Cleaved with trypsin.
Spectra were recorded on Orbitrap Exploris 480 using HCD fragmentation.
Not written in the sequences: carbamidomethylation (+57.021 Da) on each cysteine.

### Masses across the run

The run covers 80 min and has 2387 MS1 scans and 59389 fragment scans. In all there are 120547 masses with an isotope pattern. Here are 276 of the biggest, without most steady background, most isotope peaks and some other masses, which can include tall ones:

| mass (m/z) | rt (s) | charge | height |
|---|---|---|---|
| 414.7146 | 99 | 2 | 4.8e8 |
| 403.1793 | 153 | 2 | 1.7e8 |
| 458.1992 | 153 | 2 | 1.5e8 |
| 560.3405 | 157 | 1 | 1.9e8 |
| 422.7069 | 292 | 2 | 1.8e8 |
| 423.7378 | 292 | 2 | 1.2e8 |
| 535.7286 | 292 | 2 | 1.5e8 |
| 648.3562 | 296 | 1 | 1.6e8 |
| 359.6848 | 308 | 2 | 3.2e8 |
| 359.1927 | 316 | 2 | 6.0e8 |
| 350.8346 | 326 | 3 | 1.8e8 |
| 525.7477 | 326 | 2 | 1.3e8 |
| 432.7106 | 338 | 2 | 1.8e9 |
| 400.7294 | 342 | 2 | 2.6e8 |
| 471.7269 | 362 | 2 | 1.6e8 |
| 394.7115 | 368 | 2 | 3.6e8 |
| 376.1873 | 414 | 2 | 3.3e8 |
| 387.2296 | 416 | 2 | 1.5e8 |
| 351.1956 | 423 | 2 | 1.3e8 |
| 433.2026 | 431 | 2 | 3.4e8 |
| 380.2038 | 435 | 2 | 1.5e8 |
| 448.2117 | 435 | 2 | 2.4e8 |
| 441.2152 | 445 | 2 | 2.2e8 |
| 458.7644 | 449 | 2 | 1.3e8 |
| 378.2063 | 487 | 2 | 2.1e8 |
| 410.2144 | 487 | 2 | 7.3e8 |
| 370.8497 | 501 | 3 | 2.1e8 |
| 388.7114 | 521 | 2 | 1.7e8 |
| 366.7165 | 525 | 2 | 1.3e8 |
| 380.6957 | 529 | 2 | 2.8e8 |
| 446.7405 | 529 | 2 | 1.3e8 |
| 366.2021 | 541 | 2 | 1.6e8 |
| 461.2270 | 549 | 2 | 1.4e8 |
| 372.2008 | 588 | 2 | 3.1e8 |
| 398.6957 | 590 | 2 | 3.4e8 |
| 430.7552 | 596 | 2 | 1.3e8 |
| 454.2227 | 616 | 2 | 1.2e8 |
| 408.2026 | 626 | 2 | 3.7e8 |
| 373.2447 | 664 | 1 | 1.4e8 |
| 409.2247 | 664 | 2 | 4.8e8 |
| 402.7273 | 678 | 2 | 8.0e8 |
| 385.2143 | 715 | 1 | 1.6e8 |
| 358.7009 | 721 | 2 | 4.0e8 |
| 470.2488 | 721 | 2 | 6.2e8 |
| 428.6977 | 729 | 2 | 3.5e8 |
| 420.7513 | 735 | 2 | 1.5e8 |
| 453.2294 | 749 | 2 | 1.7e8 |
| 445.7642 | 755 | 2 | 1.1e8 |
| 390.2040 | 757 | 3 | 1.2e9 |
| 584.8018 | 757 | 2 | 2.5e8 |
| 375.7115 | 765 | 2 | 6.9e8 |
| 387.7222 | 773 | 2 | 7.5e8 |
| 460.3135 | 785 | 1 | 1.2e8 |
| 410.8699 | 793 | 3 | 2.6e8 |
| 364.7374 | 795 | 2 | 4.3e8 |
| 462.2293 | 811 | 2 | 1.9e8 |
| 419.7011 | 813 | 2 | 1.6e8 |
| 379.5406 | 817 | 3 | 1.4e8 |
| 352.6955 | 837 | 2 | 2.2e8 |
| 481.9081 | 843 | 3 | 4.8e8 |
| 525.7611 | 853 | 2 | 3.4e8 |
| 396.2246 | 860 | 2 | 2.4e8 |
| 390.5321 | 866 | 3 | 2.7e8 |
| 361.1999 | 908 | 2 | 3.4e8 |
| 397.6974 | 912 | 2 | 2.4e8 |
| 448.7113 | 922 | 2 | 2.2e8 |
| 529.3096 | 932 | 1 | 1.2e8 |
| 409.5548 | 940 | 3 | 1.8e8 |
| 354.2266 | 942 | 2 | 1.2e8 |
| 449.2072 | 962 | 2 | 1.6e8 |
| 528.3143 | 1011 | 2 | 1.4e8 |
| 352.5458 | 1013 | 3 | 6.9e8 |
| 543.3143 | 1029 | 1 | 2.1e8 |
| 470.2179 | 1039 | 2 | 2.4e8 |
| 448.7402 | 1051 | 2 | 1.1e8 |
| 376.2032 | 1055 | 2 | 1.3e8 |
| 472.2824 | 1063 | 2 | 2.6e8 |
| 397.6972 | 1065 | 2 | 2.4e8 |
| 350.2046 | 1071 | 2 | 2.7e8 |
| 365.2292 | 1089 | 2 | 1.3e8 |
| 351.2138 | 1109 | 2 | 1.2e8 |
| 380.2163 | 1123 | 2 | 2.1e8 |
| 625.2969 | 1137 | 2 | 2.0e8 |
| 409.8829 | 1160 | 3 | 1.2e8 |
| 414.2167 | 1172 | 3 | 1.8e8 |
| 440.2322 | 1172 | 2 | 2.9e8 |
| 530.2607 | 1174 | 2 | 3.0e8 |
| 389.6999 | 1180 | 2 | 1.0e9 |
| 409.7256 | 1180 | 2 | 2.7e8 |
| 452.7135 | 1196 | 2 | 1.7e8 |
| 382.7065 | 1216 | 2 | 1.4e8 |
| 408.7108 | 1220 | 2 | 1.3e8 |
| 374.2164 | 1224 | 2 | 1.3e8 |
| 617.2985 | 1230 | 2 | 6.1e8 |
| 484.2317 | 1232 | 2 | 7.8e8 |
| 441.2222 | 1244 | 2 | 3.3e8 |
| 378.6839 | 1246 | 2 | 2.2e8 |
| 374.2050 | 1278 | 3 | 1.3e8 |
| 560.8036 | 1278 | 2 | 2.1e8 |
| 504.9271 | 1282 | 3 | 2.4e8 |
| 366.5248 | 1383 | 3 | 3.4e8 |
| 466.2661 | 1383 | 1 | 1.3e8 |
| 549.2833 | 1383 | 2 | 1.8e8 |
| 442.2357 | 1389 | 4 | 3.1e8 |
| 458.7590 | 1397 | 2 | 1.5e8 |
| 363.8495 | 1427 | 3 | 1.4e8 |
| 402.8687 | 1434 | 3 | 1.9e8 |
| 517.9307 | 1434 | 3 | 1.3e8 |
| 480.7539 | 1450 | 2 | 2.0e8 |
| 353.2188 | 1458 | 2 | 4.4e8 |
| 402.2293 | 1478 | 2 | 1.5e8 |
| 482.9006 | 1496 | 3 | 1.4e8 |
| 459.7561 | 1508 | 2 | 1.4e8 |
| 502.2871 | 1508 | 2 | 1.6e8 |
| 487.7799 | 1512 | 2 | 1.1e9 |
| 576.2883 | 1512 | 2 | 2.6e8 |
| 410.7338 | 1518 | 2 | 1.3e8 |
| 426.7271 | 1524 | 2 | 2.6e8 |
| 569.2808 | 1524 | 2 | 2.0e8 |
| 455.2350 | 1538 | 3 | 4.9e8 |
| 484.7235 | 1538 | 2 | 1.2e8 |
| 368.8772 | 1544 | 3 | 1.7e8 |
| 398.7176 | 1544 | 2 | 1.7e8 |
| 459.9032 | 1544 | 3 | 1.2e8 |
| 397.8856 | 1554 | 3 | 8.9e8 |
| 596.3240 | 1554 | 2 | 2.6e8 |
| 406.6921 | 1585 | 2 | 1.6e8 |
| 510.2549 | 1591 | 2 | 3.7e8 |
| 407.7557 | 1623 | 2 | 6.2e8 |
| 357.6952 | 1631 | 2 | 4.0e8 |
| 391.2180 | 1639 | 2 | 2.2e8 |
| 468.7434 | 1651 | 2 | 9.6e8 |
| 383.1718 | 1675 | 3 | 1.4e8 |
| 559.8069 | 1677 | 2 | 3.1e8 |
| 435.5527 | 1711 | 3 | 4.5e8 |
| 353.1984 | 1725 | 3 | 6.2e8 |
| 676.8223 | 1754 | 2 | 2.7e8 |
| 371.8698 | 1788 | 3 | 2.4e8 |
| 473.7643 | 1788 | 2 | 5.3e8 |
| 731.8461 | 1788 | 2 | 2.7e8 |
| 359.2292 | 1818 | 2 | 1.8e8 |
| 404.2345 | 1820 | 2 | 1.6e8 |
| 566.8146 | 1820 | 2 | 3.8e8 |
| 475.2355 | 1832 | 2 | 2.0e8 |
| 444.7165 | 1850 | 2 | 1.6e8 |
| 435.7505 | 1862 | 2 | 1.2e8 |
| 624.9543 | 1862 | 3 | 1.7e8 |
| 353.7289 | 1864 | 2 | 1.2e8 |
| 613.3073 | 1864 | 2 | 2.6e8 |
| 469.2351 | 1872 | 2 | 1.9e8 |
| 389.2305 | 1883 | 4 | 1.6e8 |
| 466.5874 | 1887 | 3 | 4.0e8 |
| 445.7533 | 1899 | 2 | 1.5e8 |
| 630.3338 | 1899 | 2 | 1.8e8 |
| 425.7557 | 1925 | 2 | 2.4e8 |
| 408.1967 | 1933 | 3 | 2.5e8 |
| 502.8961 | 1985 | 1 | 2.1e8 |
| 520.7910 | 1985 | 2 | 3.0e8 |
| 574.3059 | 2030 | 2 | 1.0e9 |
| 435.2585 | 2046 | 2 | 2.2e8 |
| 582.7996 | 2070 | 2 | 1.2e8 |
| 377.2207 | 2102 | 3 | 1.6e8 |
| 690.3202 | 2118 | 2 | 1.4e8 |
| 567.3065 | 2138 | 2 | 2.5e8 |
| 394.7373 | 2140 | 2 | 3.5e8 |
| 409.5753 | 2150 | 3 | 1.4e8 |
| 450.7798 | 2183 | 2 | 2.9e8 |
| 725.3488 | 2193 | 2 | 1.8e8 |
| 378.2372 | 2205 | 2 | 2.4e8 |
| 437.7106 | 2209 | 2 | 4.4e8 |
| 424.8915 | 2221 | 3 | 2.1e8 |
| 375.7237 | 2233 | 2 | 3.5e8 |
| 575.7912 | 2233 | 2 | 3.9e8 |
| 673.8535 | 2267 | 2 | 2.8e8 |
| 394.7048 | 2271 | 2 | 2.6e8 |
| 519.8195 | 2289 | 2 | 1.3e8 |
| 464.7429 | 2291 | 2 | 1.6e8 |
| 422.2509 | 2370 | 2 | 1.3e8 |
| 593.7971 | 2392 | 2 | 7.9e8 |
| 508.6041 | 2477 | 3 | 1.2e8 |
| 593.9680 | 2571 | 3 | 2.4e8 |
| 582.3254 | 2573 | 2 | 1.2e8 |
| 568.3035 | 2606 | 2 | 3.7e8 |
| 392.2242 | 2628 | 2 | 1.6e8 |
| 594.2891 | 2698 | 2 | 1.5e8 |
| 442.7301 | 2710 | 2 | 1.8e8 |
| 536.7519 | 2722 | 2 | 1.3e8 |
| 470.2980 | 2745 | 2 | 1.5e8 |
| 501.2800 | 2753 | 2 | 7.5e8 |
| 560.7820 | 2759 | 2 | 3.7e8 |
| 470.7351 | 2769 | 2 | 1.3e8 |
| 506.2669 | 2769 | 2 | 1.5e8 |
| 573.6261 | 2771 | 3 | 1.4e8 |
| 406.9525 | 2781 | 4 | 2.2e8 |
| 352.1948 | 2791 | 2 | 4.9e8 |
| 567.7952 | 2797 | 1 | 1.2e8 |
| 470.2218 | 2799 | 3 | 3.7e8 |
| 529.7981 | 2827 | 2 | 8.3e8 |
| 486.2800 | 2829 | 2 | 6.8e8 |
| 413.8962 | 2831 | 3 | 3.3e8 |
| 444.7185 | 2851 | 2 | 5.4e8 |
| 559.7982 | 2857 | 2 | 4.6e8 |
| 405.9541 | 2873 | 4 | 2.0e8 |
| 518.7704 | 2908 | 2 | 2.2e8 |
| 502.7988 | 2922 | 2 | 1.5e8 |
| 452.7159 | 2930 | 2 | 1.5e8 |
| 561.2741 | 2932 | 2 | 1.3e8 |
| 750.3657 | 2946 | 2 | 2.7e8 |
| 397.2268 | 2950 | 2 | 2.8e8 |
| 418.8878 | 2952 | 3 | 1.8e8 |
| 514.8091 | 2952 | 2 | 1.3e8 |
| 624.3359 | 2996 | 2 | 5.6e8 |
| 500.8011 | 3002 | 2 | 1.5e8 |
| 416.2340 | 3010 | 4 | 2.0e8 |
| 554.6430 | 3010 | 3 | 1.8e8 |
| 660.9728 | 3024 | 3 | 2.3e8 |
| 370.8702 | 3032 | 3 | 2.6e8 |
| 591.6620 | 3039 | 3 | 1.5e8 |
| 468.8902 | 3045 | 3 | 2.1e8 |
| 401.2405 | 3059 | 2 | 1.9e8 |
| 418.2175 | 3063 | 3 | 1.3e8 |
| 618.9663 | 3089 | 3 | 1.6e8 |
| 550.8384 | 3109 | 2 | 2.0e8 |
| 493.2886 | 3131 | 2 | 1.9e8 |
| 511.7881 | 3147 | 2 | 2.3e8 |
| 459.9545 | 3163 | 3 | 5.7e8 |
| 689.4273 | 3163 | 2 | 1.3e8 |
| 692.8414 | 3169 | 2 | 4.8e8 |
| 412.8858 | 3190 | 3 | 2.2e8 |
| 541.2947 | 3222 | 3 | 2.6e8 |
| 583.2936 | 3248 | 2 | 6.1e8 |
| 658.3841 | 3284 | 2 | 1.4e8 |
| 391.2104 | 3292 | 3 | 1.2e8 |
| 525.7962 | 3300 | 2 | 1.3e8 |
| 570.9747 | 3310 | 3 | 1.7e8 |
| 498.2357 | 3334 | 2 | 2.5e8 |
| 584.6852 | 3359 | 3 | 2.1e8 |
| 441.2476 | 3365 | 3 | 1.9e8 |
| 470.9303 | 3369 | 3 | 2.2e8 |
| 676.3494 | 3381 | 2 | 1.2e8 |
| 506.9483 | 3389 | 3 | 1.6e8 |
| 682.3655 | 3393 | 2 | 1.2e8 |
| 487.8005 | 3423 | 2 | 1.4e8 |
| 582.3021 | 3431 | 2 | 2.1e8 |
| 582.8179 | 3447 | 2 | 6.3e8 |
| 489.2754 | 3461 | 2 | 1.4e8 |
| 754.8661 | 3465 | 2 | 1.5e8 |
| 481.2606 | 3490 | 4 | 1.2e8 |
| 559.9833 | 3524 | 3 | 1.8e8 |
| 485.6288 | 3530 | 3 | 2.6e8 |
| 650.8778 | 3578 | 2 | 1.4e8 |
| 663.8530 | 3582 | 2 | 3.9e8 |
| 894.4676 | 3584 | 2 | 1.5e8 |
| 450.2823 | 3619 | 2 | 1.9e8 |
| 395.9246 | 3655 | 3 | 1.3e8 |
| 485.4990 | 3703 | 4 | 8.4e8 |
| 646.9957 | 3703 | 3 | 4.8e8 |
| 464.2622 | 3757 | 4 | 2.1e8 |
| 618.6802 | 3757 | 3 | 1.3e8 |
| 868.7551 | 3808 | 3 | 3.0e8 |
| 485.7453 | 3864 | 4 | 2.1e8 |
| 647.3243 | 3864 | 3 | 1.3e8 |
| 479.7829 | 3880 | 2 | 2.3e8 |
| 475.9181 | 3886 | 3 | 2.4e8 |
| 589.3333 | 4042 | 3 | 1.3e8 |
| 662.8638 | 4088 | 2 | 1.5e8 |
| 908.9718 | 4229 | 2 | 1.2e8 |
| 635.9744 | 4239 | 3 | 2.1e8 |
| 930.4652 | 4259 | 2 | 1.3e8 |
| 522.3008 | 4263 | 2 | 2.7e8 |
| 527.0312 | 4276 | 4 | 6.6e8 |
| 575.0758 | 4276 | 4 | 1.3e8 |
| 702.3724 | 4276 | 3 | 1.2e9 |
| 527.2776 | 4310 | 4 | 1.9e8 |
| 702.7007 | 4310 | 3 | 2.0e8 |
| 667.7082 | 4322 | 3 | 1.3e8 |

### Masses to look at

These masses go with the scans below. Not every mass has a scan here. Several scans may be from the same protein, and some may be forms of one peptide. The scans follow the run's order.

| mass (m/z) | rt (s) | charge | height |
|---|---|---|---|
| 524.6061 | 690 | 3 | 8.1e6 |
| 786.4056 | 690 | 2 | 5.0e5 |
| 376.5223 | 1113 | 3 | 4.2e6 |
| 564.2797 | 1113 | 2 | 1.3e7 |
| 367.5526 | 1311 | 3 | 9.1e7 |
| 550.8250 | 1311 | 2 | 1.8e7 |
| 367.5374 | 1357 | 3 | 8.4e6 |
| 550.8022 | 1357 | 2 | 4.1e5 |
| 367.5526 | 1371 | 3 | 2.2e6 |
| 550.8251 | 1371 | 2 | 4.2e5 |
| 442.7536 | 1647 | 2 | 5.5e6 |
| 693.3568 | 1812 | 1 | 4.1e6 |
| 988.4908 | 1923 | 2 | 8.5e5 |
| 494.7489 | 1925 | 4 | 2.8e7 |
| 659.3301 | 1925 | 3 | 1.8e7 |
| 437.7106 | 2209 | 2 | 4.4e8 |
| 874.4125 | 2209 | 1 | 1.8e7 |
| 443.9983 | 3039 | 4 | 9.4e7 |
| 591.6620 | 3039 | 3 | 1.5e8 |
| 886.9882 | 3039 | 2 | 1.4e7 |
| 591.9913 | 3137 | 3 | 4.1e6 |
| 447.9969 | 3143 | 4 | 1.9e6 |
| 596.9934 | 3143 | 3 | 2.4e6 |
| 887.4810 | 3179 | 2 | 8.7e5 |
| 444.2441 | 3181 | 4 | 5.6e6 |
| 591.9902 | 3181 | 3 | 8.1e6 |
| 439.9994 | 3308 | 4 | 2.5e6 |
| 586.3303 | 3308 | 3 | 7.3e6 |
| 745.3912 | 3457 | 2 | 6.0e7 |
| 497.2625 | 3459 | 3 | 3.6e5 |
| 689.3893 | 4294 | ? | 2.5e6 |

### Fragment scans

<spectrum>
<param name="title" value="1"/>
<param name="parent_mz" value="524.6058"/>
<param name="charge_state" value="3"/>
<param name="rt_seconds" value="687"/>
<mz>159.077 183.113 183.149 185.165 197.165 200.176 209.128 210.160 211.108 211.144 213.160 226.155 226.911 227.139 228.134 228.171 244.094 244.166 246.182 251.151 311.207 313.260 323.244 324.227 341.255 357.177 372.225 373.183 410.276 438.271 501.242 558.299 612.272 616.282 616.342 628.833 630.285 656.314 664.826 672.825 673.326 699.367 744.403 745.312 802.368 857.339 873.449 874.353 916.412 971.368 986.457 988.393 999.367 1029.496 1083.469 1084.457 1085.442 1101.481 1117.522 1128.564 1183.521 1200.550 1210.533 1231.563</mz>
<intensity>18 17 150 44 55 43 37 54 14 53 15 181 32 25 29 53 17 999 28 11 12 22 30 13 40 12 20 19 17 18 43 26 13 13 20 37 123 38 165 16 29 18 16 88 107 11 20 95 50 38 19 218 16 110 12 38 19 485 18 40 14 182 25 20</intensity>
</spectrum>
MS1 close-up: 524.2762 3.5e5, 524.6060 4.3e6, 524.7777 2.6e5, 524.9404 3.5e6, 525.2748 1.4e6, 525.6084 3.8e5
Interpreted peaks:
200.176	a2
210.160	b2-H2O
211.144	b2-NH3
226.155	y2-H2O
227.139	y2-NH3
228.171	b2
244.166	y2
313.260	a3
323.244	b3-H2O
324.227	b3-NH3
341.255	b3
357.177	LNE internal
373.183	TRD internal
438.271	b4-NH3
501.242	QTRD internal
616.282	y10^2+
616.342	y5
656.314	b11-NH3^2+
664.826	b11^2+
672.825	y11^2+
699.367	b6
744.403	y6
873.449	y7
1117.522	y9
1231.563	y10
What it could be:
- KVLNEDEQTRDPK (99%)

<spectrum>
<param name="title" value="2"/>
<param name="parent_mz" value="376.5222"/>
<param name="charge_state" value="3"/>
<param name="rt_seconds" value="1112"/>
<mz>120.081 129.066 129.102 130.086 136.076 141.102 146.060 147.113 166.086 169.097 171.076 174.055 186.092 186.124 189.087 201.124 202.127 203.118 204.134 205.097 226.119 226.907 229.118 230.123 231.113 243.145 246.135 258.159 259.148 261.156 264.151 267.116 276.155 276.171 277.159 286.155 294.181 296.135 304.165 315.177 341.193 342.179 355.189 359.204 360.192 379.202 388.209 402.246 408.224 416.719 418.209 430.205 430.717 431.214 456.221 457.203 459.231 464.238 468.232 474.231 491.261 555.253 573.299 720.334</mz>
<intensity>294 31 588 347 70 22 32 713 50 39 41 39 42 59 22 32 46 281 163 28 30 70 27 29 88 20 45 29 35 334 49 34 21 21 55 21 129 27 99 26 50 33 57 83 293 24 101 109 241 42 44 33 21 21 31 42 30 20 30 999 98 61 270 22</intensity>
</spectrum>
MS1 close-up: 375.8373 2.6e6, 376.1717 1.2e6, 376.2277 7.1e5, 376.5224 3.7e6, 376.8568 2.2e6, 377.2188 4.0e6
Interpreted peaks:
120.081	imm F
129.102	y1-H2O
130.086	y1-NH3
147.113	y1
186.124	y2-H2O
204.134	y2
205.097	FG internal
243.145	y3-H2O
258.159	b2
261.156	y3
341.193	b3-H2O
342.179	b3-NH3
355.189	precursor-CH4SO^3+
359.204	b3
408.224	y4
456.221	b4-H2O
457.203	b4-NH3
474.231	b4
491.261	y5-CH4SO
573.299	b5
720.334	b6
What it could be:
- RTTDVM(+15.99)FGGK (99%)

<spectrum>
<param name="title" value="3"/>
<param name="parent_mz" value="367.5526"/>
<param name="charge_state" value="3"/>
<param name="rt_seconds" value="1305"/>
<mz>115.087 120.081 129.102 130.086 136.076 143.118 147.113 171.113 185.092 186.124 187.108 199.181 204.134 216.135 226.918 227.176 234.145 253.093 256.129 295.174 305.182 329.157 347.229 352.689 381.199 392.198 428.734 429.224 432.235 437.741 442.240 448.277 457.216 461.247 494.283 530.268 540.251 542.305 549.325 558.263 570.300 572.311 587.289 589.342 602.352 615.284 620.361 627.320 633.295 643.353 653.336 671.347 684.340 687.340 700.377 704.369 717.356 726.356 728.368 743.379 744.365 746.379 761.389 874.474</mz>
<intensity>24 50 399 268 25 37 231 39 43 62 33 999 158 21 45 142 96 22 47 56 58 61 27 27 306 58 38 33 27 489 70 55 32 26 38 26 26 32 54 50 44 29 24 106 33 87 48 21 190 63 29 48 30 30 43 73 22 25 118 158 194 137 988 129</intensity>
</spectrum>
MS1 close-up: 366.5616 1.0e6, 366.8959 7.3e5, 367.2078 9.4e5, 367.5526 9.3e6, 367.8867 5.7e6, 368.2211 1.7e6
Interpreted peaks:
129.102	y1-H2O
130.086	y1-NH3
143.118	IG-CO internal
147.113	y1
171.113	IG internal
186.124	y2-H2O
187.108	y2-NH3
199.181	a2
204.134	y2
227.176	b2
295.174	y5^2+
305.182	y3
329.157	GDR internal
352.689	y6^2+
381.199	y7^2+
428.734	y8-H2O^2+
429.224	y8-NH3^2+
437.741	y8^2+
442.240	IGDR internal
457.216	GDRQ internal
494.283	y9^2+
572.311	y5-NH3
589.342	y5
687.340	y6-NH3
704.369	y6
743.379	y7-H2O
744.365	y7-NH3
761.389	y7
874.474	y8
What it could be:
- LIIGDRQTGK (99%)

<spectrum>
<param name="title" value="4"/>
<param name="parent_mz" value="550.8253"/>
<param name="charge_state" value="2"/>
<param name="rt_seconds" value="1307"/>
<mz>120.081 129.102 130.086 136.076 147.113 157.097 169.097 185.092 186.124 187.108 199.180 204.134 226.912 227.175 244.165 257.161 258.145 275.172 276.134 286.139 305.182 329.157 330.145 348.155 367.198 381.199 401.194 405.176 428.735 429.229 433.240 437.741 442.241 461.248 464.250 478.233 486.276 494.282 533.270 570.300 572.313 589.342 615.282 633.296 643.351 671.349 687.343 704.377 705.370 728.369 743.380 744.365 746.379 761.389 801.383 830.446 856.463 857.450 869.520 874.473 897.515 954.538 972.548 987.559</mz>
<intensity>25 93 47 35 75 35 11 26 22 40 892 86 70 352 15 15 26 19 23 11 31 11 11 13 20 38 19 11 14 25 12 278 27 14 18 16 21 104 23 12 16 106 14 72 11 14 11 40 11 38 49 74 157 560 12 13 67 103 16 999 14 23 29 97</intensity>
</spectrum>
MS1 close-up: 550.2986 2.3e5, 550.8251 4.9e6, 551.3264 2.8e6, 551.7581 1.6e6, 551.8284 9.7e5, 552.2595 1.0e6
The same neutral mass as scan 3, at another charge and at about the same time. Recurring here: scan 3's y2, y3, y5, y7, y7^2+, y8, y8^2+ and y9^2+.
Interpreted peaks:
129.102	y1-H2O
130.086	y1-NH3
147.113	y1
186.124	y2-H2O
187.108	y2-NH3
199.180	a2
204.134	y2
227.175	b2
286.139	IGD internal
305.182	y3
329.157	GDR internal
381.199	y7^2+
428.735	y8-H2O^2+
429.229	y8-NH3^2+
433.240	y4
437.741	y8^2+
442.241	IGDR internal
494.282	y9^2+
572.313	y5-NH3
589.342	y5
687.343	y6-NH3
743.380	y7-H2O
744.365	y7-NH3
761.389	y7
856.463	y8-H2O
857.450	y8-NH3
869.520	a8
874.473	y8
897.515	b8
954.538	b9
987.559	y9
What it could be:
- LIIGDRQTGK (99%)

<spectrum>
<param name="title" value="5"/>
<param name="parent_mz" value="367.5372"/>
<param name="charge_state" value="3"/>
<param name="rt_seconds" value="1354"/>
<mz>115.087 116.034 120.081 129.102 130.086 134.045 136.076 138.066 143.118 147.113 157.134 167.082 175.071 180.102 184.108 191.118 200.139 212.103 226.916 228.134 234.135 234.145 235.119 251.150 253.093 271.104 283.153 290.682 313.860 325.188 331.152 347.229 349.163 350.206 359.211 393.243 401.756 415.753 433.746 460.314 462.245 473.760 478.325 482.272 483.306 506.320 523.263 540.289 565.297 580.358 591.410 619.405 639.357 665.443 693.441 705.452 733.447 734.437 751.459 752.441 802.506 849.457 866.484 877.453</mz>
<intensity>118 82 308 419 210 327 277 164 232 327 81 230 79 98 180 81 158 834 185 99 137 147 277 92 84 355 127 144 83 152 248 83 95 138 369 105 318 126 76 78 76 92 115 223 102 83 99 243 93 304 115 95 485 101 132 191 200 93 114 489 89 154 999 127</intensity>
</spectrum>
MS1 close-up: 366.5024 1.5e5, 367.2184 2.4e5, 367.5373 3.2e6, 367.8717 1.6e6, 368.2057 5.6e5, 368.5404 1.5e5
Interpreted peaks:
116.034	y1-H2O
134.045	y1
184.108	PN-CO internal
200.139	NI-CO internal
212.103	PN internal
228.134	NI internal
235.119	b2
251.150	LH internal
253.093	y2-H2O
271.104	y2
325.188	PNI internal
331.152	b3-H2O
349.163	b3
350.206	b6-H2O^2+
359.211	b6^2+
415.753	b7^2+
433.746	y7^2+
462.245	b4
473.760	y8-NH3^2+
482.272	y8^2+
483.306	NIVR internal
506.320	VRLH internal
523.263	y4-NH3
540.289	y4
580.358	PNIVR internal
639.357	y5
693.441	PNIVRL internal
734.437	y6-H2O
752.441	y6
849.457	y7-NH3
866.484	y7
What it could be:
- HPNIVRLHD (99%)

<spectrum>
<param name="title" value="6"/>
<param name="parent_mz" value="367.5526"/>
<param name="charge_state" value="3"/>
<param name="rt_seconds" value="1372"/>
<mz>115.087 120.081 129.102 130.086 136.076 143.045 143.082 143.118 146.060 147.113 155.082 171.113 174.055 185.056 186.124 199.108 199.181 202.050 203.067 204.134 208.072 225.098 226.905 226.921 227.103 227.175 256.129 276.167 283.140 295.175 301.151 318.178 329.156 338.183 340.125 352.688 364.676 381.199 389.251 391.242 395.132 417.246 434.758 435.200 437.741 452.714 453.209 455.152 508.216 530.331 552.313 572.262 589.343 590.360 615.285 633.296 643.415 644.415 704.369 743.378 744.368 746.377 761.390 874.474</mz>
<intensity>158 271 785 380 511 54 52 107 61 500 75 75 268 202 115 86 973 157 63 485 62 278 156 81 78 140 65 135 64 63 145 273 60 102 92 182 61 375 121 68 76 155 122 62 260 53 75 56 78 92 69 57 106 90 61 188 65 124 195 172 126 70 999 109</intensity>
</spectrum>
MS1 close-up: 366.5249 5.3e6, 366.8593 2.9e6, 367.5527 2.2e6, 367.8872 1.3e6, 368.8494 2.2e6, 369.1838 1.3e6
Same precursor as scan 3. Recurring here: scan 3's y5, y5^2+, y6, y6^2+, y7, y7^2+, y8 and y8^2+.
Interpreted peaks:
129.102	y1-H2O
130.086	y1-NH3
143.118	IG-CO internal
147.113	y1
171.113	IG internal
186.124	y2-H2O
199.181	a2
204.134	y2
227.175	b2
295.175	y5^2+
329.156	GDR internal
352.688	y6^2+
381.199	y7^2+
437.741	y8^2+
589.343	y5
704.369	y6
743.378	y7-H2O
744.368	y7-NH3
761.390	y7
874.474	y8
What it could be:
- LIIGDRQTGK (99%)

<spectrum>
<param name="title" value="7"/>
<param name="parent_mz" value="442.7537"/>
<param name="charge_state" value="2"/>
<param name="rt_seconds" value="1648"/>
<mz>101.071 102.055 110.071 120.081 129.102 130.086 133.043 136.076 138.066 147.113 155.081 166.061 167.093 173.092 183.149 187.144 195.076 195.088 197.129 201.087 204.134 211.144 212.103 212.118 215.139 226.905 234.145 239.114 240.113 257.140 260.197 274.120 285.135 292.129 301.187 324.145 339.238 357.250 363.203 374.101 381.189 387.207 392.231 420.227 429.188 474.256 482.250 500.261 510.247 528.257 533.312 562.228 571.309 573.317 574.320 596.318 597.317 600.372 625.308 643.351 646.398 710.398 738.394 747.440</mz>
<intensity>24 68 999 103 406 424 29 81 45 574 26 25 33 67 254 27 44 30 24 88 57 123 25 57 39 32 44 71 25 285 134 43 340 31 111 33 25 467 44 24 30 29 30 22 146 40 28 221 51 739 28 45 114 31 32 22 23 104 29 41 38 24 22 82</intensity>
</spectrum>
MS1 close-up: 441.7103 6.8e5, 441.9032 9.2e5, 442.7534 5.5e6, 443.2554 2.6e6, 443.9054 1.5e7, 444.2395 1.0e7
Interpreted peaks:
110.071	imm H
129.102	y1-H2O
130.086	y1-NH3
133.043	imm C(cam)
147.113	y1
239.114	b2
260.197	y2
387.207	ILC internal
392.231	y6^2+
420.227	y3
533.312	y4
597.317	a5
625.308	b5
646.398	y5
710.398	a6
738.394	b6
What it could be:
- THILCIK (90%)

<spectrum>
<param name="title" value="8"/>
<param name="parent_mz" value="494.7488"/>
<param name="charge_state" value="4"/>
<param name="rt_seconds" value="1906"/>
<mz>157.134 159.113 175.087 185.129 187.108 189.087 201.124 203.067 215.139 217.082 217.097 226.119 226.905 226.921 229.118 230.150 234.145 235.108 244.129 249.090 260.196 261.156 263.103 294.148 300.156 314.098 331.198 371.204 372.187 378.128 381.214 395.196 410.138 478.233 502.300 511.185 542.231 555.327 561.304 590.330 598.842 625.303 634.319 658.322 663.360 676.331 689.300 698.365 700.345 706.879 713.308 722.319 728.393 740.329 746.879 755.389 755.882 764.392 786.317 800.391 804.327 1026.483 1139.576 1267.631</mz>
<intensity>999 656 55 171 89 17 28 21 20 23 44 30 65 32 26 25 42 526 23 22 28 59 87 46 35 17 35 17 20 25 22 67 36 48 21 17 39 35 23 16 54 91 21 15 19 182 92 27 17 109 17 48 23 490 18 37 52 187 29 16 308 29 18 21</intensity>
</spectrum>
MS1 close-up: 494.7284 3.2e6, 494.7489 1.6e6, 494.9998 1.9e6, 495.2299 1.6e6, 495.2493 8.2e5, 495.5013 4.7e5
Interpreted peaks:
159.113	a2
187.108	b2
244.129	y2-NH3
261.156	y2
371.204	y3-H2O
372.187	y3-NH3
378.128	DFD internal
502.300	y4
555.327	y9^2+
590.330	y10-NH3^2+
598.842	y10^2+
663.360	y11^2+
698.365	y12-NH3^2+
706.879	y12^2+
728.393	y6
755.389	y13-H2O^2+
755.882	y13-NH3^2+
764.392	y13^2+
What it could be:
- SVDFDSESPRKPEIQNK (99%)

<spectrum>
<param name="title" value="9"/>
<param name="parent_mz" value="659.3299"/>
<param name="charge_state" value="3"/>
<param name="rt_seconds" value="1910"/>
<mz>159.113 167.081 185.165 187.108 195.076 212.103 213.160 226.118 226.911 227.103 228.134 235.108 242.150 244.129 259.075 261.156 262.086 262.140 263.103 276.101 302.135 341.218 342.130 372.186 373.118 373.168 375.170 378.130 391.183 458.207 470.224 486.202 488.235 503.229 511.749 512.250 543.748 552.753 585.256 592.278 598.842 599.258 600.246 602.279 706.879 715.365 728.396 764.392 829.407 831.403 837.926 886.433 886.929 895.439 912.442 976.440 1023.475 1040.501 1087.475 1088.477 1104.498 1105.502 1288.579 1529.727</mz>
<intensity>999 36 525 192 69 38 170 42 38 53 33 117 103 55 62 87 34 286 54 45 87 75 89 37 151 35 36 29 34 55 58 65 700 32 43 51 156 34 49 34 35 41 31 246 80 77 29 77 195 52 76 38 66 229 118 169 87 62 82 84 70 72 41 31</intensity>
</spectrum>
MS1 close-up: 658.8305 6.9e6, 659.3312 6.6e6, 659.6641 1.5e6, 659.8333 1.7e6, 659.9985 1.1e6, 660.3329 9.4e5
The same neutral mass as scan 8, at another charge and at about the same time. Shared peaks include that scan's b2, y2, y6, y10^2+, y12^2+ and y13^2+.
Interpreted peaks:
159.113	a2
187.108	b2
244.129	y2-NH3
261.156	y2
302.135	b3
372.186	y3-NH3
378.130	DFD internal
598.842	y10^2+
706.879	y12^2+
728.396	y6
764.392	y13^2+
829.407	y14-NH3^2+
837.926	y14^2+
886.433	y15-H2O^2+
886.929	y15-NH3^2+
895.439	y15^2+
What it could be:
- SVDFDSESPRKPEIQNK (90%)

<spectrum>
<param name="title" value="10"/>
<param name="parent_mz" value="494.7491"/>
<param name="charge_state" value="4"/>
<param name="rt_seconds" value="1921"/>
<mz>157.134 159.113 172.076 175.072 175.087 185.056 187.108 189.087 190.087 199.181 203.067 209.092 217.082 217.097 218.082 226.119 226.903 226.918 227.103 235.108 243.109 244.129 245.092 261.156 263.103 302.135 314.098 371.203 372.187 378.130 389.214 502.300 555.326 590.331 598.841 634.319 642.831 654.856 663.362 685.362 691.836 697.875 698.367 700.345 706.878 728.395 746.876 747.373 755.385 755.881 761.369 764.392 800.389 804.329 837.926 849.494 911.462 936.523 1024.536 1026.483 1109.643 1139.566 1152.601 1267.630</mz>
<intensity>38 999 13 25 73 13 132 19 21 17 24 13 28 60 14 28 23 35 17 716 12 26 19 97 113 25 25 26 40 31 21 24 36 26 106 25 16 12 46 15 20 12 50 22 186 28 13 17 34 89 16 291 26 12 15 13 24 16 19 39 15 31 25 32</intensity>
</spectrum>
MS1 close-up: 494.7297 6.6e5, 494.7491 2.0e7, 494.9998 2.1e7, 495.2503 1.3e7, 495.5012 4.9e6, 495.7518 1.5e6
Same neutral mass as scan 9, in a different charge state and at about the same time. The peaks in common include scan 9's b2, b3, y2, y6, y10^2+, y12^2+, y13^2+ and y14^2+.
Interpreted peaks:
159.113	a2
175.072	DS-CO internal
185.056	DS-H2O internal
187.108	b2
189.087	SE-CO internal
203.067	DS internal
209.092	PE-H2O internal
217.082	SE internal
227.103	PE internal
235.108	DF-CO internal
243.109	QN internal
244.129	y2-NH3
261.156	y2
263.103	DF internal
302.135	b3
371.203	y3-H2O
372.187	y3-NH3
378.130	DFD internal
389.214	y3
502.300	y4
555.326	y9^2+
590.331	y10-NH3^2+
598.841	y10^2+
663.362	y11^2+
697.875	y12-H2O^2+
698.367	y12-NH3^2+
706.878	y12^2+
728.395	y6
755.385	y13-H2O^2+
755.881	y13-NH3^2+
764.392	y13^2+
837.926	y14^2+
1109.643	y9
What it could be:
- SVDFDSESPRKPEIQNK (99%)

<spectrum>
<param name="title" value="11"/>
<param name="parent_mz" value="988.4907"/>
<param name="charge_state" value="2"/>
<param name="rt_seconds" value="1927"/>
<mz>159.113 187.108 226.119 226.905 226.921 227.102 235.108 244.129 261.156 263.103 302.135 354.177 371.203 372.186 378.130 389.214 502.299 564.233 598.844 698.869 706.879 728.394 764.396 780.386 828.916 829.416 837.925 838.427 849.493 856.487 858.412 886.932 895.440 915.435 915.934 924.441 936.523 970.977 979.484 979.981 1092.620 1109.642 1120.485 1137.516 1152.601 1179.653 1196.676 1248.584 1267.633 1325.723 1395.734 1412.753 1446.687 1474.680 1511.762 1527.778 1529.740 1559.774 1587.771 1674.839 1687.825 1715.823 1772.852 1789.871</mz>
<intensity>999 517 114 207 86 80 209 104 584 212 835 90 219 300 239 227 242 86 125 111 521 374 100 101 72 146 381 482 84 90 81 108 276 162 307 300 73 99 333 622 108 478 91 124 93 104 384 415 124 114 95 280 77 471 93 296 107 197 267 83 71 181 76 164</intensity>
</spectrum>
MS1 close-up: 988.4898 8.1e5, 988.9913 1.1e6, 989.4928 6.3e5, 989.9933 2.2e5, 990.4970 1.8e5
Same neutral mass as scan 10, in a different charge state and at about the same time. The peaks in common include scan 10's y3, y4, y6, y9, y10^2+, y12^2+, y13^2+ and y14^2+.
Interpreted peaks:
159.113	a2
187.108	b2
227.102	PE internal
235.108	DF-CO internal
244.129	y2-NH3
261.156	y2
263.103	DF internal
302.135	b3
371.203	y3-H2O
372.186	y3-NH3
378.130	DFD internal
389.214	y3
502.299	y4
564.233	b5
598.844	y10^2+
706.879	y12^2+
728.394	y6
764.396	y13^2+
828.916	y14-H2O^2+
829.416	y14-NH3^2+
837.925	y14^2+
838.427	y14^2+ isotope
856.487	y7
858.412	b15^2+
886.932	y15-NH3^2+
895.440	y15^2+
915.435	b16^2+
915.934	b16^2+ isotope
979.484	precursor-H2O^2+
979.981	precursor-NH3^2+
1092.620	y9-NH3
1109.642	y9
1120.485	b10
1179.653	y10-NH3
1196.676	y10
1248.584	b11
1325.723	y11
1395.734	y12-NH3
1412.753	y12
1446.687	a13
1474.680	b13
1527.778	y13
1559.774	a14
1587.771	b14
1674.839	y14
1687.825	a15
1715.823	b15
1772.852	y15-NH3
1789.871	y15
What it could be:
- SVDFDSESPRKPEIQNK (99%)

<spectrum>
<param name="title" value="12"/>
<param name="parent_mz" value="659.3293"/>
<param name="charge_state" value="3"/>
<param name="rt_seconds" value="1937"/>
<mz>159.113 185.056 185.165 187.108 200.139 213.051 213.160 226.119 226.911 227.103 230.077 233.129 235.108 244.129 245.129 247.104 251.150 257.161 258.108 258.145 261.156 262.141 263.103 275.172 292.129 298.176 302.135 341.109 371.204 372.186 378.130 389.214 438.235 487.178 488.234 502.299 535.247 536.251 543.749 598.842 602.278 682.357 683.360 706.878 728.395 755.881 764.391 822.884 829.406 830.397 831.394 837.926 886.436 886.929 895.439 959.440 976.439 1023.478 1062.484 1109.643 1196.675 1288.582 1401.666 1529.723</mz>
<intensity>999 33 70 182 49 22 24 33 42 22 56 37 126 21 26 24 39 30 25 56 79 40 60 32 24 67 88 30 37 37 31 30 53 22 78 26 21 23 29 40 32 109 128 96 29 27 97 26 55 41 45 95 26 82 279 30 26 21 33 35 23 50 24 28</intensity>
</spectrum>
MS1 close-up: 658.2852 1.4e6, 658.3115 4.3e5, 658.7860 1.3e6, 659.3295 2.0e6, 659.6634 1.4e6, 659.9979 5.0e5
Same neutral mass as scan 8, in a different charge state. Recurring here: that scan's b2, y2, y4, y6, y10^2+, y12^2+ and y13^2+.
Interpreted peaks:
159.113	a2
187.108	b2
227.103	PE internal
235.108	DF-CO internal
244.129	y2-NH3
261.156	y2
263.103	DF internal
302.135	b3
371.204	y3-H2O
372.186	y3-NH3
378.130	DFD internal
389.214	y3
502.299	y4
598.842	y10^2+
706.878	y12^2+
728.395	y6
755.881	y13-NH3^2+
764.391	y13^2+
829.406	y14-NH3^2+
837.926	y14^2+
886.436	y15-H2O^2+
886.929	y15-NH3^2+
895.439	y15^2+
1109.643	y9
1196.675	y10
What it could be:
- SVDFDSESPRKPEIQNK (99%)

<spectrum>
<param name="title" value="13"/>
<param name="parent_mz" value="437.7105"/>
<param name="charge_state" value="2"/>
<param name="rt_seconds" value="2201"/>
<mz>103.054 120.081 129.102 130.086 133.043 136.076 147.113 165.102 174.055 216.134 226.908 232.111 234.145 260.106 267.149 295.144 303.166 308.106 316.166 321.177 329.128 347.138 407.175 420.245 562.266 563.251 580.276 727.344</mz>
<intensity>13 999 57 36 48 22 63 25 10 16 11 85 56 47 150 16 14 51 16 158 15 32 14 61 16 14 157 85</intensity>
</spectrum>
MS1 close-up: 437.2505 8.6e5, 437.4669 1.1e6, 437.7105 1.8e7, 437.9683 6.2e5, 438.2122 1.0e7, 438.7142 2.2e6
Interpreted peaks:
120.081	imm F
129.102	y1-H2O
130.086	y1-NH3
133.043	imm C(cam)
147.113	y1
216.134	y2-H2O
232.111	CV-CO internal
234.145	y2
260.106	CV internal
267.149	a2
295.144	b2
303.166	y3-H2O
308.106	FC internal
321.177	y3
329.128	CVS-H2O internal
347.138	CVS internal
407.175	FCV internal
420.245	y4
562.266	y5-H2O
563.251	y5-NH3
580.276	y5
727.344	y6
What it could be:
- FFCVSSK (99%)

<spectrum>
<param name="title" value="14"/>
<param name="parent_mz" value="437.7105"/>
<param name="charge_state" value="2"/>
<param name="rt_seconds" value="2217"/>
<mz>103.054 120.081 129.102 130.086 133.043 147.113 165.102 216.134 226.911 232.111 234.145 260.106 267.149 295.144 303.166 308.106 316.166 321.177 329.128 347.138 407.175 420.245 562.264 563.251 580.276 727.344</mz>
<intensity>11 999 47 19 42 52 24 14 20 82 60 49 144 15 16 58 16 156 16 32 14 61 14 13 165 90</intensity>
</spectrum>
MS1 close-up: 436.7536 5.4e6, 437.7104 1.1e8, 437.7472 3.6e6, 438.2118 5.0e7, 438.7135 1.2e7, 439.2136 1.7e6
Same precursor as scan 13 and at about the same time. Shared peaks include that scan's b2, y1, y2, y3, y4, y5 and y6.
Interpreted peaks:
120.081	imm F
129.102	y1-H2O
130.086	y1-NH3
133.043	imm C(cam)
147.113	y1
216.134	y2-H2O
232.111	CV-CO internal
234.145	y2
260.106	CV internal
267.149	a2
295.144	b2
303.166	y3-H2O
308.106	FC internal
321.177	y3
329.128	CVS-H2O internal
347.138	CVS internal
407.175	FCV internal
420.245	y4
562.264	y5-H2O
563.251	y5-NH3
580.276	y5
727.344	y6
What it could be:
- FFCVSSK (99%)

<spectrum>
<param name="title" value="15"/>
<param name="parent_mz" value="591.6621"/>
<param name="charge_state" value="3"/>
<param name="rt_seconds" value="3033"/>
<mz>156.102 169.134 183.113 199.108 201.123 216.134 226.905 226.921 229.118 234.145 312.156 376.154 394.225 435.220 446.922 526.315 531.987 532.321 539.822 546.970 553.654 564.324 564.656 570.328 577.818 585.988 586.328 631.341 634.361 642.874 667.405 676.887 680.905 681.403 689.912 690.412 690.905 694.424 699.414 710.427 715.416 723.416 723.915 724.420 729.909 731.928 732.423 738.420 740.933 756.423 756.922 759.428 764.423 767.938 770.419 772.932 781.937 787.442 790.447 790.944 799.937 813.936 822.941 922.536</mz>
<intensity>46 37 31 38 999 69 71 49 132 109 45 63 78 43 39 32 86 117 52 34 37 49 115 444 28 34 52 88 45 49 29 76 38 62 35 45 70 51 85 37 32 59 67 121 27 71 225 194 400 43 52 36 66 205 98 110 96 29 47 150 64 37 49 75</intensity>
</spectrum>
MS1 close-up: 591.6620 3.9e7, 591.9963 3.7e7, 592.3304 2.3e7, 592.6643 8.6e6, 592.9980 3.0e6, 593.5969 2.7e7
Interpreted peaks:
201.123	a2
216.134	y2-H2O
229.118	b2
234.145	y2
312.156	b3-CH4SO
376.154	b3
394.225	y7^2+
435.220	y4
570.328	precursor-CH4SO^3+
577.818	y10-NH3^2+
585.988	precursor-NH3^3+
586.328	y10^2+
631.341	y6
634.361	y11-NH3^2+
642.874	y11^2+
690.412	y12-H2O^2+
690.905	y12-NH3^2+
694.424	b6-CH4SO
699.414	y12^2+
740.933	y13-CH4SO^2+
764.423	y13-NH3^2+
770.419	b13^2+
772.932	y13^2+
787.442	y7
813.936	b14^2+
922.536	b8-CH4SO
What it could be:
- DIM(+15.99)LIRLDRPVSNSK (99%)

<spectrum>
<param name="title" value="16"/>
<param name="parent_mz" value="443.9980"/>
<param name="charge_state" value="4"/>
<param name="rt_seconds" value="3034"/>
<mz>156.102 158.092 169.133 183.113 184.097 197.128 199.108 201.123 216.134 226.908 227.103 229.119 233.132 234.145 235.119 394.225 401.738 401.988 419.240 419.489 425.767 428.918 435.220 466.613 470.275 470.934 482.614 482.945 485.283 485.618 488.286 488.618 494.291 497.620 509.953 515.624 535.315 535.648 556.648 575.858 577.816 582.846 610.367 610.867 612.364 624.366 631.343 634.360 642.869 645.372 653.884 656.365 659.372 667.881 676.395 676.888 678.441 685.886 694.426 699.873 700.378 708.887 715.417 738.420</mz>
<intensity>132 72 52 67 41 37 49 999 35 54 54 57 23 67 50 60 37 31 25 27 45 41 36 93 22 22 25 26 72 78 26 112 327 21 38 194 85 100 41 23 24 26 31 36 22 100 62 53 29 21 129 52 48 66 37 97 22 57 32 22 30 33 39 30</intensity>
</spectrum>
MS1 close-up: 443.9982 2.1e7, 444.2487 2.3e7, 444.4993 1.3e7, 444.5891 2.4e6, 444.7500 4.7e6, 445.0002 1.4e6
Same neutral mass as scan 15, in a different charge state and at about the same time. The peaks in common include that scan's b2, y2, y4, y6, y7^2+ and y11^2+.
Interpreted peaks:
201.123	a2
216.134	y2-H2O
229.119	b2
234.145	y2
394.225	y7^2+
428.918	y11^3+
435.220	y4
466.613	y12^3+
515.624	y13^3+
577.816	y10-NH3^2+
631.343	y6
634.360	y11-NH3^2+
642.869	y11^2+
694.426	b6-CH4SO
What it could be:
- DIM(+15.99)LIRLDRPVSNSK (98%)

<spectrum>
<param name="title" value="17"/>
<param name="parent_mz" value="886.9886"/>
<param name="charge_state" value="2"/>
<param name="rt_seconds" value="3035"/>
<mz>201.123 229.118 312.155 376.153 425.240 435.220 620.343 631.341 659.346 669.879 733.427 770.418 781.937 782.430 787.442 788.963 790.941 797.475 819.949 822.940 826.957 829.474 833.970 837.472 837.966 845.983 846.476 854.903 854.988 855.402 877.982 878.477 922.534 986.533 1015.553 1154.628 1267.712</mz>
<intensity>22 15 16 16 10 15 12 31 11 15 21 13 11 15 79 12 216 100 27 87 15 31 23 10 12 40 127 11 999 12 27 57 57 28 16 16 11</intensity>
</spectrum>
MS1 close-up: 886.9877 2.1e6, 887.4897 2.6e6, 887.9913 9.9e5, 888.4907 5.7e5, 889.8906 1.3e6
The same neutral mass as scan 16, at another charge and at about the same time. Recurring here: that scan's b2, y4 and y6.
Interpreted peaks:
201.123	a2
229.118	b2
312.155	b3-CH4SO
376.153	b3
425.240	b4-CH4SO
435.220	y4
620.343	b10^2+
631.341	y6
669.879	b11^2+
770.418	b13^2+
787.442	y7
797.475	y14-CH4SO^2+
829.474	y14^2+
854.988	precursor-CH4SO^2+
877.982	precursor-H2O^2+
878.477	precursor-NH3^2+
922.534	b8-CH4SO
986.533	b8
1015.553	y9
1154.628	y10-NH3
1267.712	y11-NH3
What it could be:
- DIM(+15.99)LIRLDRPVSNSK (99%)

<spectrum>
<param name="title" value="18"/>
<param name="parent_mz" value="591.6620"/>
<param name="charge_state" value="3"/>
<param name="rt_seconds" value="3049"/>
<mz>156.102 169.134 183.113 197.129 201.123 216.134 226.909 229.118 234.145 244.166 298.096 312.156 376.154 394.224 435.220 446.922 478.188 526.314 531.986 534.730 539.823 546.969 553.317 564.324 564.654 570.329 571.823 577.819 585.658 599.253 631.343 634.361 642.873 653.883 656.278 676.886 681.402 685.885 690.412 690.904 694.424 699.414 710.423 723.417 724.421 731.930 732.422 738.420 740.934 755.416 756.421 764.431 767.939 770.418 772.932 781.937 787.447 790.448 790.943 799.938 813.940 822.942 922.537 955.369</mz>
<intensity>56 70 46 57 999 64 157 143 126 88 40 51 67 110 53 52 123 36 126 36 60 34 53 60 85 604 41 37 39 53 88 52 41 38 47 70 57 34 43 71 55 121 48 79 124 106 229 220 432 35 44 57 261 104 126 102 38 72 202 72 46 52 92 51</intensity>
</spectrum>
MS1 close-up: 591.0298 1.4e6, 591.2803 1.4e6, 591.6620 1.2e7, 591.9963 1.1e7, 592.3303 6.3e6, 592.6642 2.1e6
The same precursor as scan 15 and at about the same time. Shared peaks include that scan's y2, y4, y6, y7, y7^2+, y11^2+, y12^2+ and y13^2+.
Interpreted peaks:
201.123	a2
216.134	y2-H2O
229.118	b2
234.145	y2
312.156	b3-CH4SO
376.154	b3
394.224	y7^2+
435.220	y4
553.317	y14^3+
570.329	precursor-CH4SO^3+
571.823	b9^2+
577.819	y10-NH3^2+
585.658	precursor-H2O^3+
631.343	y6
634.361	y11-NH3^2+
642.873	y11^2+
690.412	y12-H2O^2+
690.904	y12-NH3^2+
694.424	b6-CH4SO
699.414	y12^2+
740.934	y13-CH4SO^2+
770.418	b13^2+
772.932	y13^2+
787.447	y7
813.940	b14^2+
922.537	b8-CH4SO
What it could be:
- DIM(+15.99)LIRLDRPVSNSK (99%)

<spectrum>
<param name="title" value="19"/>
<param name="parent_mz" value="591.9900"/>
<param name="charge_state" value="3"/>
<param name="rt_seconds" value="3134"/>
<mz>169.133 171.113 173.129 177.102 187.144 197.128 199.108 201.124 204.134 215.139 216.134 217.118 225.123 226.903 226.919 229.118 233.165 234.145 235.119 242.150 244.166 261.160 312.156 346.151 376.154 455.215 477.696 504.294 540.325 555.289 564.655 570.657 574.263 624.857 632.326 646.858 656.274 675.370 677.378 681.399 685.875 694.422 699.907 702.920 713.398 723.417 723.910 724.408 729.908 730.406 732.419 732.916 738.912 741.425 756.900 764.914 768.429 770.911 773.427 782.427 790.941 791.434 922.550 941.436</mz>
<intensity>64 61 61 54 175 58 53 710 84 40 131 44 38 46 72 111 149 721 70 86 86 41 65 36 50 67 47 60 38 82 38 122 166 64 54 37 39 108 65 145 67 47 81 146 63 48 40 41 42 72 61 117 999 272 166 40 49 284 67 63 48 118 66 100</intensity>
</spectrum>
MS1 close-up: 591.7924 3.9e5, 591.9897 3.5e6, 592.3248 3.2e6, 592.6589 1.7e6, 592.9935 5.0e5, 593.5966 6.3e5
Relative to scan 15, this peptide measures about 0.98 Da heavier. Shared peaks include scan 15's b2, b3 and y2. Shifted by that mass, divided by the ion's charge: scan 15's b13^2+ to 770.911, y6 to 632.326, y12^2+ to 699.907, y13^2+ to 773.427.
Interpreted peaks:
201.124	a2
216.134	y2-H2O
217.118	y2-NH3
229.118	b2
234.145	y2
312.156	b3-CH4SO
376.154	b3
570.657	precursor-CH4SO^3+
632.326	y6
694.422	b6-CH4SO
699.907	y12^2+
713.398	b12^2+
741.425	y13-CH4SO^2+
764.914	y13-NH3^2+
770.911	b13^2+
773.427	y13^2+
What it could be:
- DIM(+15.99)LIRLDRPVSN(+0.98)SK (60%)

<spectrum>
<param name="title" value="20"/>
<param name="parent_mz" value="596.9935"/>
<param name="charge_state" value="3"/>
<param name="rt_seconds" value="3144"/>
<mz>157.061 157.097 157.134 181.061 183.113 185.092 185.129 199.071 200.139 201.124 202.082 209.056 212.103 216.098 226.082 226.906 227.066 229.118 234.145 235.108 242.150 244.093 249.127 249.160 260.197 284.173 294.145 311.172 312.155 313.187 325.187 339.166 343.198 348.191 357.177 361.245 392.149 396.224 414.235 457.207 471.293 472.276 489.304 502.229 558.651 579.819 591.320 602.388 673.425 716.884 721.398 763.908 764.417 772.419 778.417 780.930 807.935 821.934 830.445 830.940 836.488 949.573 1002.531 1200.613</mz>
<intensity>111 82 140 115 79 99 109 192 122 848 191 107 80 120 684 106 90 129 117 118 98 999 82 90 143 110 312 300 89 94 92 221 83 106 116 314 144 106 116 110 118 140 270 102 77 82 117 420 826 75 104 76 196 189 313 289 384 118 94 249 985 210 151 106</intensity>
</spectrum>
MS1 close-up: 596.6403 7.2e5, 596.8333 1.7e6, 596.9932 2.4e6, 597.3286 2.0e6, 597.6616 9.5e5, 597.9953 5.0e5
Relative to scan 15, the neutral mass is about 15.99 Da heavier. Recurring here: scan 15's b2 and y2. Shifted by that mass, divided by the ion's charge: scan 15's b3 to 392.149, b13^2+ to 778.417, b14^2+ to 821.934, y13^2+ to 780.930.
Interpreted peaks:
201.124	a2
229.118	b2
234.145	y2
348.191	y3
392.149	b3
558.651	y14^3+
579.819	b9^2+
591.320	precursor-NH3^3+
721.398	b12^2+
772.419	y13-NH3^2+
778.417	b13^2+
780.930	y13^2+
821.934	b14^2+
1002.531	b8
What it could be:
- DIM(+31.99)LIRLDRPVSNSK (90%)

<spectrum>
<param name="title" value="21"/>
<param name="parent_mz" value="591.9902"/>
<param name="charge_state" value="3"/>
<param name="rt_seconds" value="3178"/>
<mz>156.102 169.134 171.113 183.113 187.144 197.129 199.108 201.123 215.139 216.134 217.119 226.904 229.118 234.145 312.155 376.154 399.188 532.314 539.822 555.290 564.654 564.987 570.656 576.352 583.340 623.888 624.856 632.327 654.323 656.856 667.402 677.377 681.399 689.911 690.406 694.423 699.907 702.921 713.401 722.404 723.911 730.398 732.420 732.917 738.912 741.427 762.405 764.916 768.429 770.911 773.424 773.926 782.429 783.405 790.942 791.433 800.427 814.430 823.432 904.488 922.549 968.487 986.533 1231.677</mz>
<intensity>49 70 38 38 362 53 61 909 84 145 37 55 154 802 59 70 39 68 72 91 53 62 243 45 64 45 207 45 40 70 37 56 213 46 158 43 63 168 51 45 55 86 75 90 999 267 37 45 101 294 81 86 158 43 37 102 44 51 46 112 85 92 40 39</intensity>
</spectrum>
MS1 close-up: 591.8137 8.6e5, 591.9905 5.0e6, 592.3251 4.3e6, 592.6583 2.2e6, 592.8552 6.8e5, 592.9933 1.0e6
Relative to scan 15, this peptide measures about 0.98 Da heavier. Shared peaks include that scan's b2, b3 and y2. Moved by the same mass, divided by the ion's charge: scan 15's b13^2+ to 770.911, b14^2+ to 814.430, y6 to 632.327, y12^2+ to 699.907, y13^2+ to 773.424.
Interpreted peaks:
201.123	a2
216.134	y2-H2O
217.119	y2-NH3
229.118	b2
234.145	y2
312.155	b3-CH4SO
376.154	b3
399.188	PVSN(+0.98) internal
570.656	precursor-CH4SO^3+
632.327	y6
694.423	b6-CH4SO
699.907	y12^2+
713.401	b12^2+
741.427	y13-CH4SO^2+
762.405	b13-NH3^2+
764.916	y13-NH3^2+
770.911	b13^2+
773.424	y13^2+
773.926	y13^2+ isotope
814.430	b14^2+
986.533	b8
What it could be:
- DIM(+15.99)LIRLDRPVSN(+0.98)SK (99%)

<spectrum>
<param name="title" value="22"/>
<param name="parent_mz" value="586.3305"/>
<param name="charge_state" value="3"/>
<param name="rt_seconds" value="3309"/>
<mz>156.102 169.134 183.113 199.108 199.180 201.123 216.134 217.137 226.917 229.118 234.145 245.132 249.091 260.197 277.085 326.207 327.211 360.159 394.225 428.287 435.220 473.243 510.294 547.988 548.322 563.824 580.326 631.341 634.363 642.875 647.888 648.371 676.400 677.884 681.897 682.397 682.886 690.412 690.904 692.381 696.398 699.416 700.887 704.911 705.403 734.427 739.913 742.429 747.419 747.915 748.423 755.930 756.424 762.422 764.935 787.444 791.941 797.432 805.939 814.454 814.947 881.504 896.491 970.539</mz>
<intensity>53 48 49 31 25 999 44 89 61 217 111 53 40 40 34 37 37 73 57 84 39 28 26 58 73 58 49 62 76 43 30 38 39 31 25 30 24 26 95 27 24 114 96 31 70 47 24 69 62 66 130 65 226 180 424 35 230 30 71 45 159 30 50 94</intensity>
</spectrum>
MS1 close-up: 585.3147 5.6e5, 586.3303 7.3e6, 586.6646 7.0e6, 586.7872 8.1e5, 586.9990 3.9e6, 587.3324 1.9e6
Against scan 17, this peptide measures about 15.99 Da lighter. The peaks in common include that scan's b2, y4, y6 and y7. Moved by the same mass, divided by the ion's charge: scan 17's b3 to 360.159, b8 to 970.539, b13^2+ to 762.422.
Interpreted peaks:
201.123	a2
216.134	y2-H2O
217.137	IM-CO internal
229.118	b2
234.145	y2
245.132	IM internal
360.159	b3
394.225	y7^2+
435.220	y4
473.243	b4
510.294	y13^3+
547.988	y14^3+
548.322	y14^3+ isotope
563.824	b9^2+
580.326	precursor-H2O^3+
631.341	y6
634.363	y11-NH3^2+
642.875	y11^2+
690.412	y12-H2O^2+
690.904	y12-NH3^2+
696.398	b12-H2O^2+
699.416	y12^2+
705.403	b12^2+
742.429	b6
755.930	y13-H2O^2+
756.424	y13-NH3^2+
762.422	b13^2+
764.935	y13^2+
787.444	y7
797.432	b14-NH3^2+
805.939	b14^2+
970.539	b8
What it could be:
- DIMLIRLDRPVSNSK (99%)

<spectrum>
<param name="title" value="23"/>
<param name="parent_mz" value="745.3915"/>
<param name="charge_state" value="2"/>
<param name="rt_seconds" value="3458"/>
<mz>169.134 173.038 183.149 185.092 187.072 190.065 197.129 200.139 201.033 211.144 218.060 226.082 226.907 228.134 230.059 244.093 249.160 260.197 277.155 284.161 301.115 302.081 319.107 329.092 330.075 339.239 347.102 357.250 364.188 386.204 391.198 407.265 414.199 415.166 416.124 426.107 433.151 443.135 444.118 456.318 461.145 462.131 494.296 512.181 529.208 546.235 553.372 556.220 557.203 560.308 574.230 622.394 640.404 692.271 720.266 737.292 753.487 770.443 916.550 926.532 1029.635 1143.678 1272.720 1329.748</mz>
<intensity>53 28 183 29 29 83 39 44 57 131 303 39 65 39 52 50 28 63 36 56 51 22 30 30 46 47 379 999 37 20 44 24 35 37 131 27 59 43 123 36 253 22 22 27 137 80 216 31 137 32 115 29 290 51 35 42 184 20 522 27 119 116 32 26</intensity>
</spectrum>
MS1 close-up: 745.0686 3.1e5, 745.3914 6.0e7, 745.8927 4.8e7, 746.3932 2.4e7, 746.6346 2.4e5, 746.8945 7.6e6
Interpreted peaks:
169.134	PV-CO internal
183.149	PI-CO internal
185.092	SP internal
187.072	GE internal
190.065	a2
197.129	PV internal
200.139	NI-CO internal
211.144	PI internal
218.060	b2
226.082	EN-H2O internal
228.134	NI internal
244.093	EN internal
249.160	IY-CO internal
260.197	y2
277.155	IY internal
284.161	SPV internal
301.115	GEN internal
319.107	a3
329.092	b3-H2O
339.239	y3-H2O
347.102	b3
357.250	y3
364.188	YIS internal
391.198	NIY internal
407.265	PVPI internal
414.199	GENI internal
433.151	a4
443.135	b4-H2O
444.118	b4-NH3
456.318	y4
461.145	b4
546.235	a5
553.372	y5
556.220	b5-H2O
557.203	b5-NH3
574.230	b5
622.394	y6-H2O
640.404	y6
720.266	b6-NH3
737.292	b6
753.487	y7
916.550	y8
1029.635	y9
1143.678	y10
1272.720	y11
1329.748	y12
What it could be:
- CGENIYISPVPIK (99%)

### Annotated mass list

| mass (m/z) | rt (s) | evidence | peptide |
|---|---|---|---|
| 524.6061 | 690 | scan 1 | KVLNEDEQTRDPK |
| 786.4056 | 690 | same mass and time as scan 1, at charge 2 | KVLNEDEQTRDPK |
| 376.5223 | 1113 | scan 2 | RTTDVM(+15.99)FGGK |
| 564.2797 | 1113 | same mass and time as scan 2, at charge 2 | RTTDVM(+15.99)FGGK |
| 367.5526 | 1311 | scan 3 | LIIGDRQTGK |
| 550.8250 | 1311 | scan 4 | LIIGDRQTGK |
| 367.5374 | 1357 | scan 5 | HPNIVRLHD |
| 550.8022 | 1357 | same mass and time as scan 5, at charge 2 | HPNIVRLHD |
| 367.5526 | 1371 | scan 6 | LIIGDRQTGK |
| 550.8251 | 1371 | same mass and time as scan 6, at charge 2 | LIIGDRQTGK |
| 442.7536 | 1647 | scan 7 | THILCIK |
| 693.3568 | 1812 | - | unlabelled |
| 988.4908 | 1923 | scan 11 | SVDFDSESPRKPEIQNK |
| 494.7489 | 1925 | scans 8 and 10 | SVDFDSESPRKPEIQNK |
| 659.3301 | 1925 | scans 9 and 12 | SVDFDSESPRKPEIQNK |
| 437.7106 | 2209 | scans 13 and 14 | FFCVSSK |
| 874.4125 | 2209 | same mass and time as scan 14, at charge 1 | FFCVSSK |
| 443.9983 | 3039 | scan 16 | DIM(+15.99)LIRLDRPVSNSK |
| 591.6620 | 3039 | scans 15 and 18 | DIM(+15.99)LIRLDRPVSNSK |
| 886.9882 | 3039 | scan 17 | DIM(+15.99)LIRLDRPVSNSK |
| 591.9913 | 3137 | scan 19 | DIM(+15.99)LIRLDRPVSN(+0.98)SK (uncertain) |
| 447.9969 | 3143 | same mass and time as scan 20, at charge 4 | DIM(+31.99)LIRLDRPVSNSK |
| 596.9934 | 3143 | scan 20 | DIM(+31.99)LIRLDRPVSNSK |
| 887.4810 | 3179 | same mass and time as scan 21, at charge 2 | DIM(+15.99)LIRLDRPVSN(+0.98)SK |
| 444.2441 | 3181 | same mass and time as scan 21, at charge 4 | DIM(+15.99)LIRLDRPVSN(+0.98)SK |
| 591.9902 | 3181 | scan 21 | DIM(+15.99)LIRLDRPVSN(+0.98)SK |
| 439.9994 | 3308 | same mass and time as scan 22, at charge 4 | DIMLIRLDRPVSNSK |
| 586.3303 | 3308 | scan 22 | DIMLIRLDRPVSNSK |
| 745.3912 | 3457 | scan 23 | CGENIYISPVPIK |
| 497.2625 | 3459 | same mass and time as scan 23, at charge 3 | CGENIYISPVPIK |
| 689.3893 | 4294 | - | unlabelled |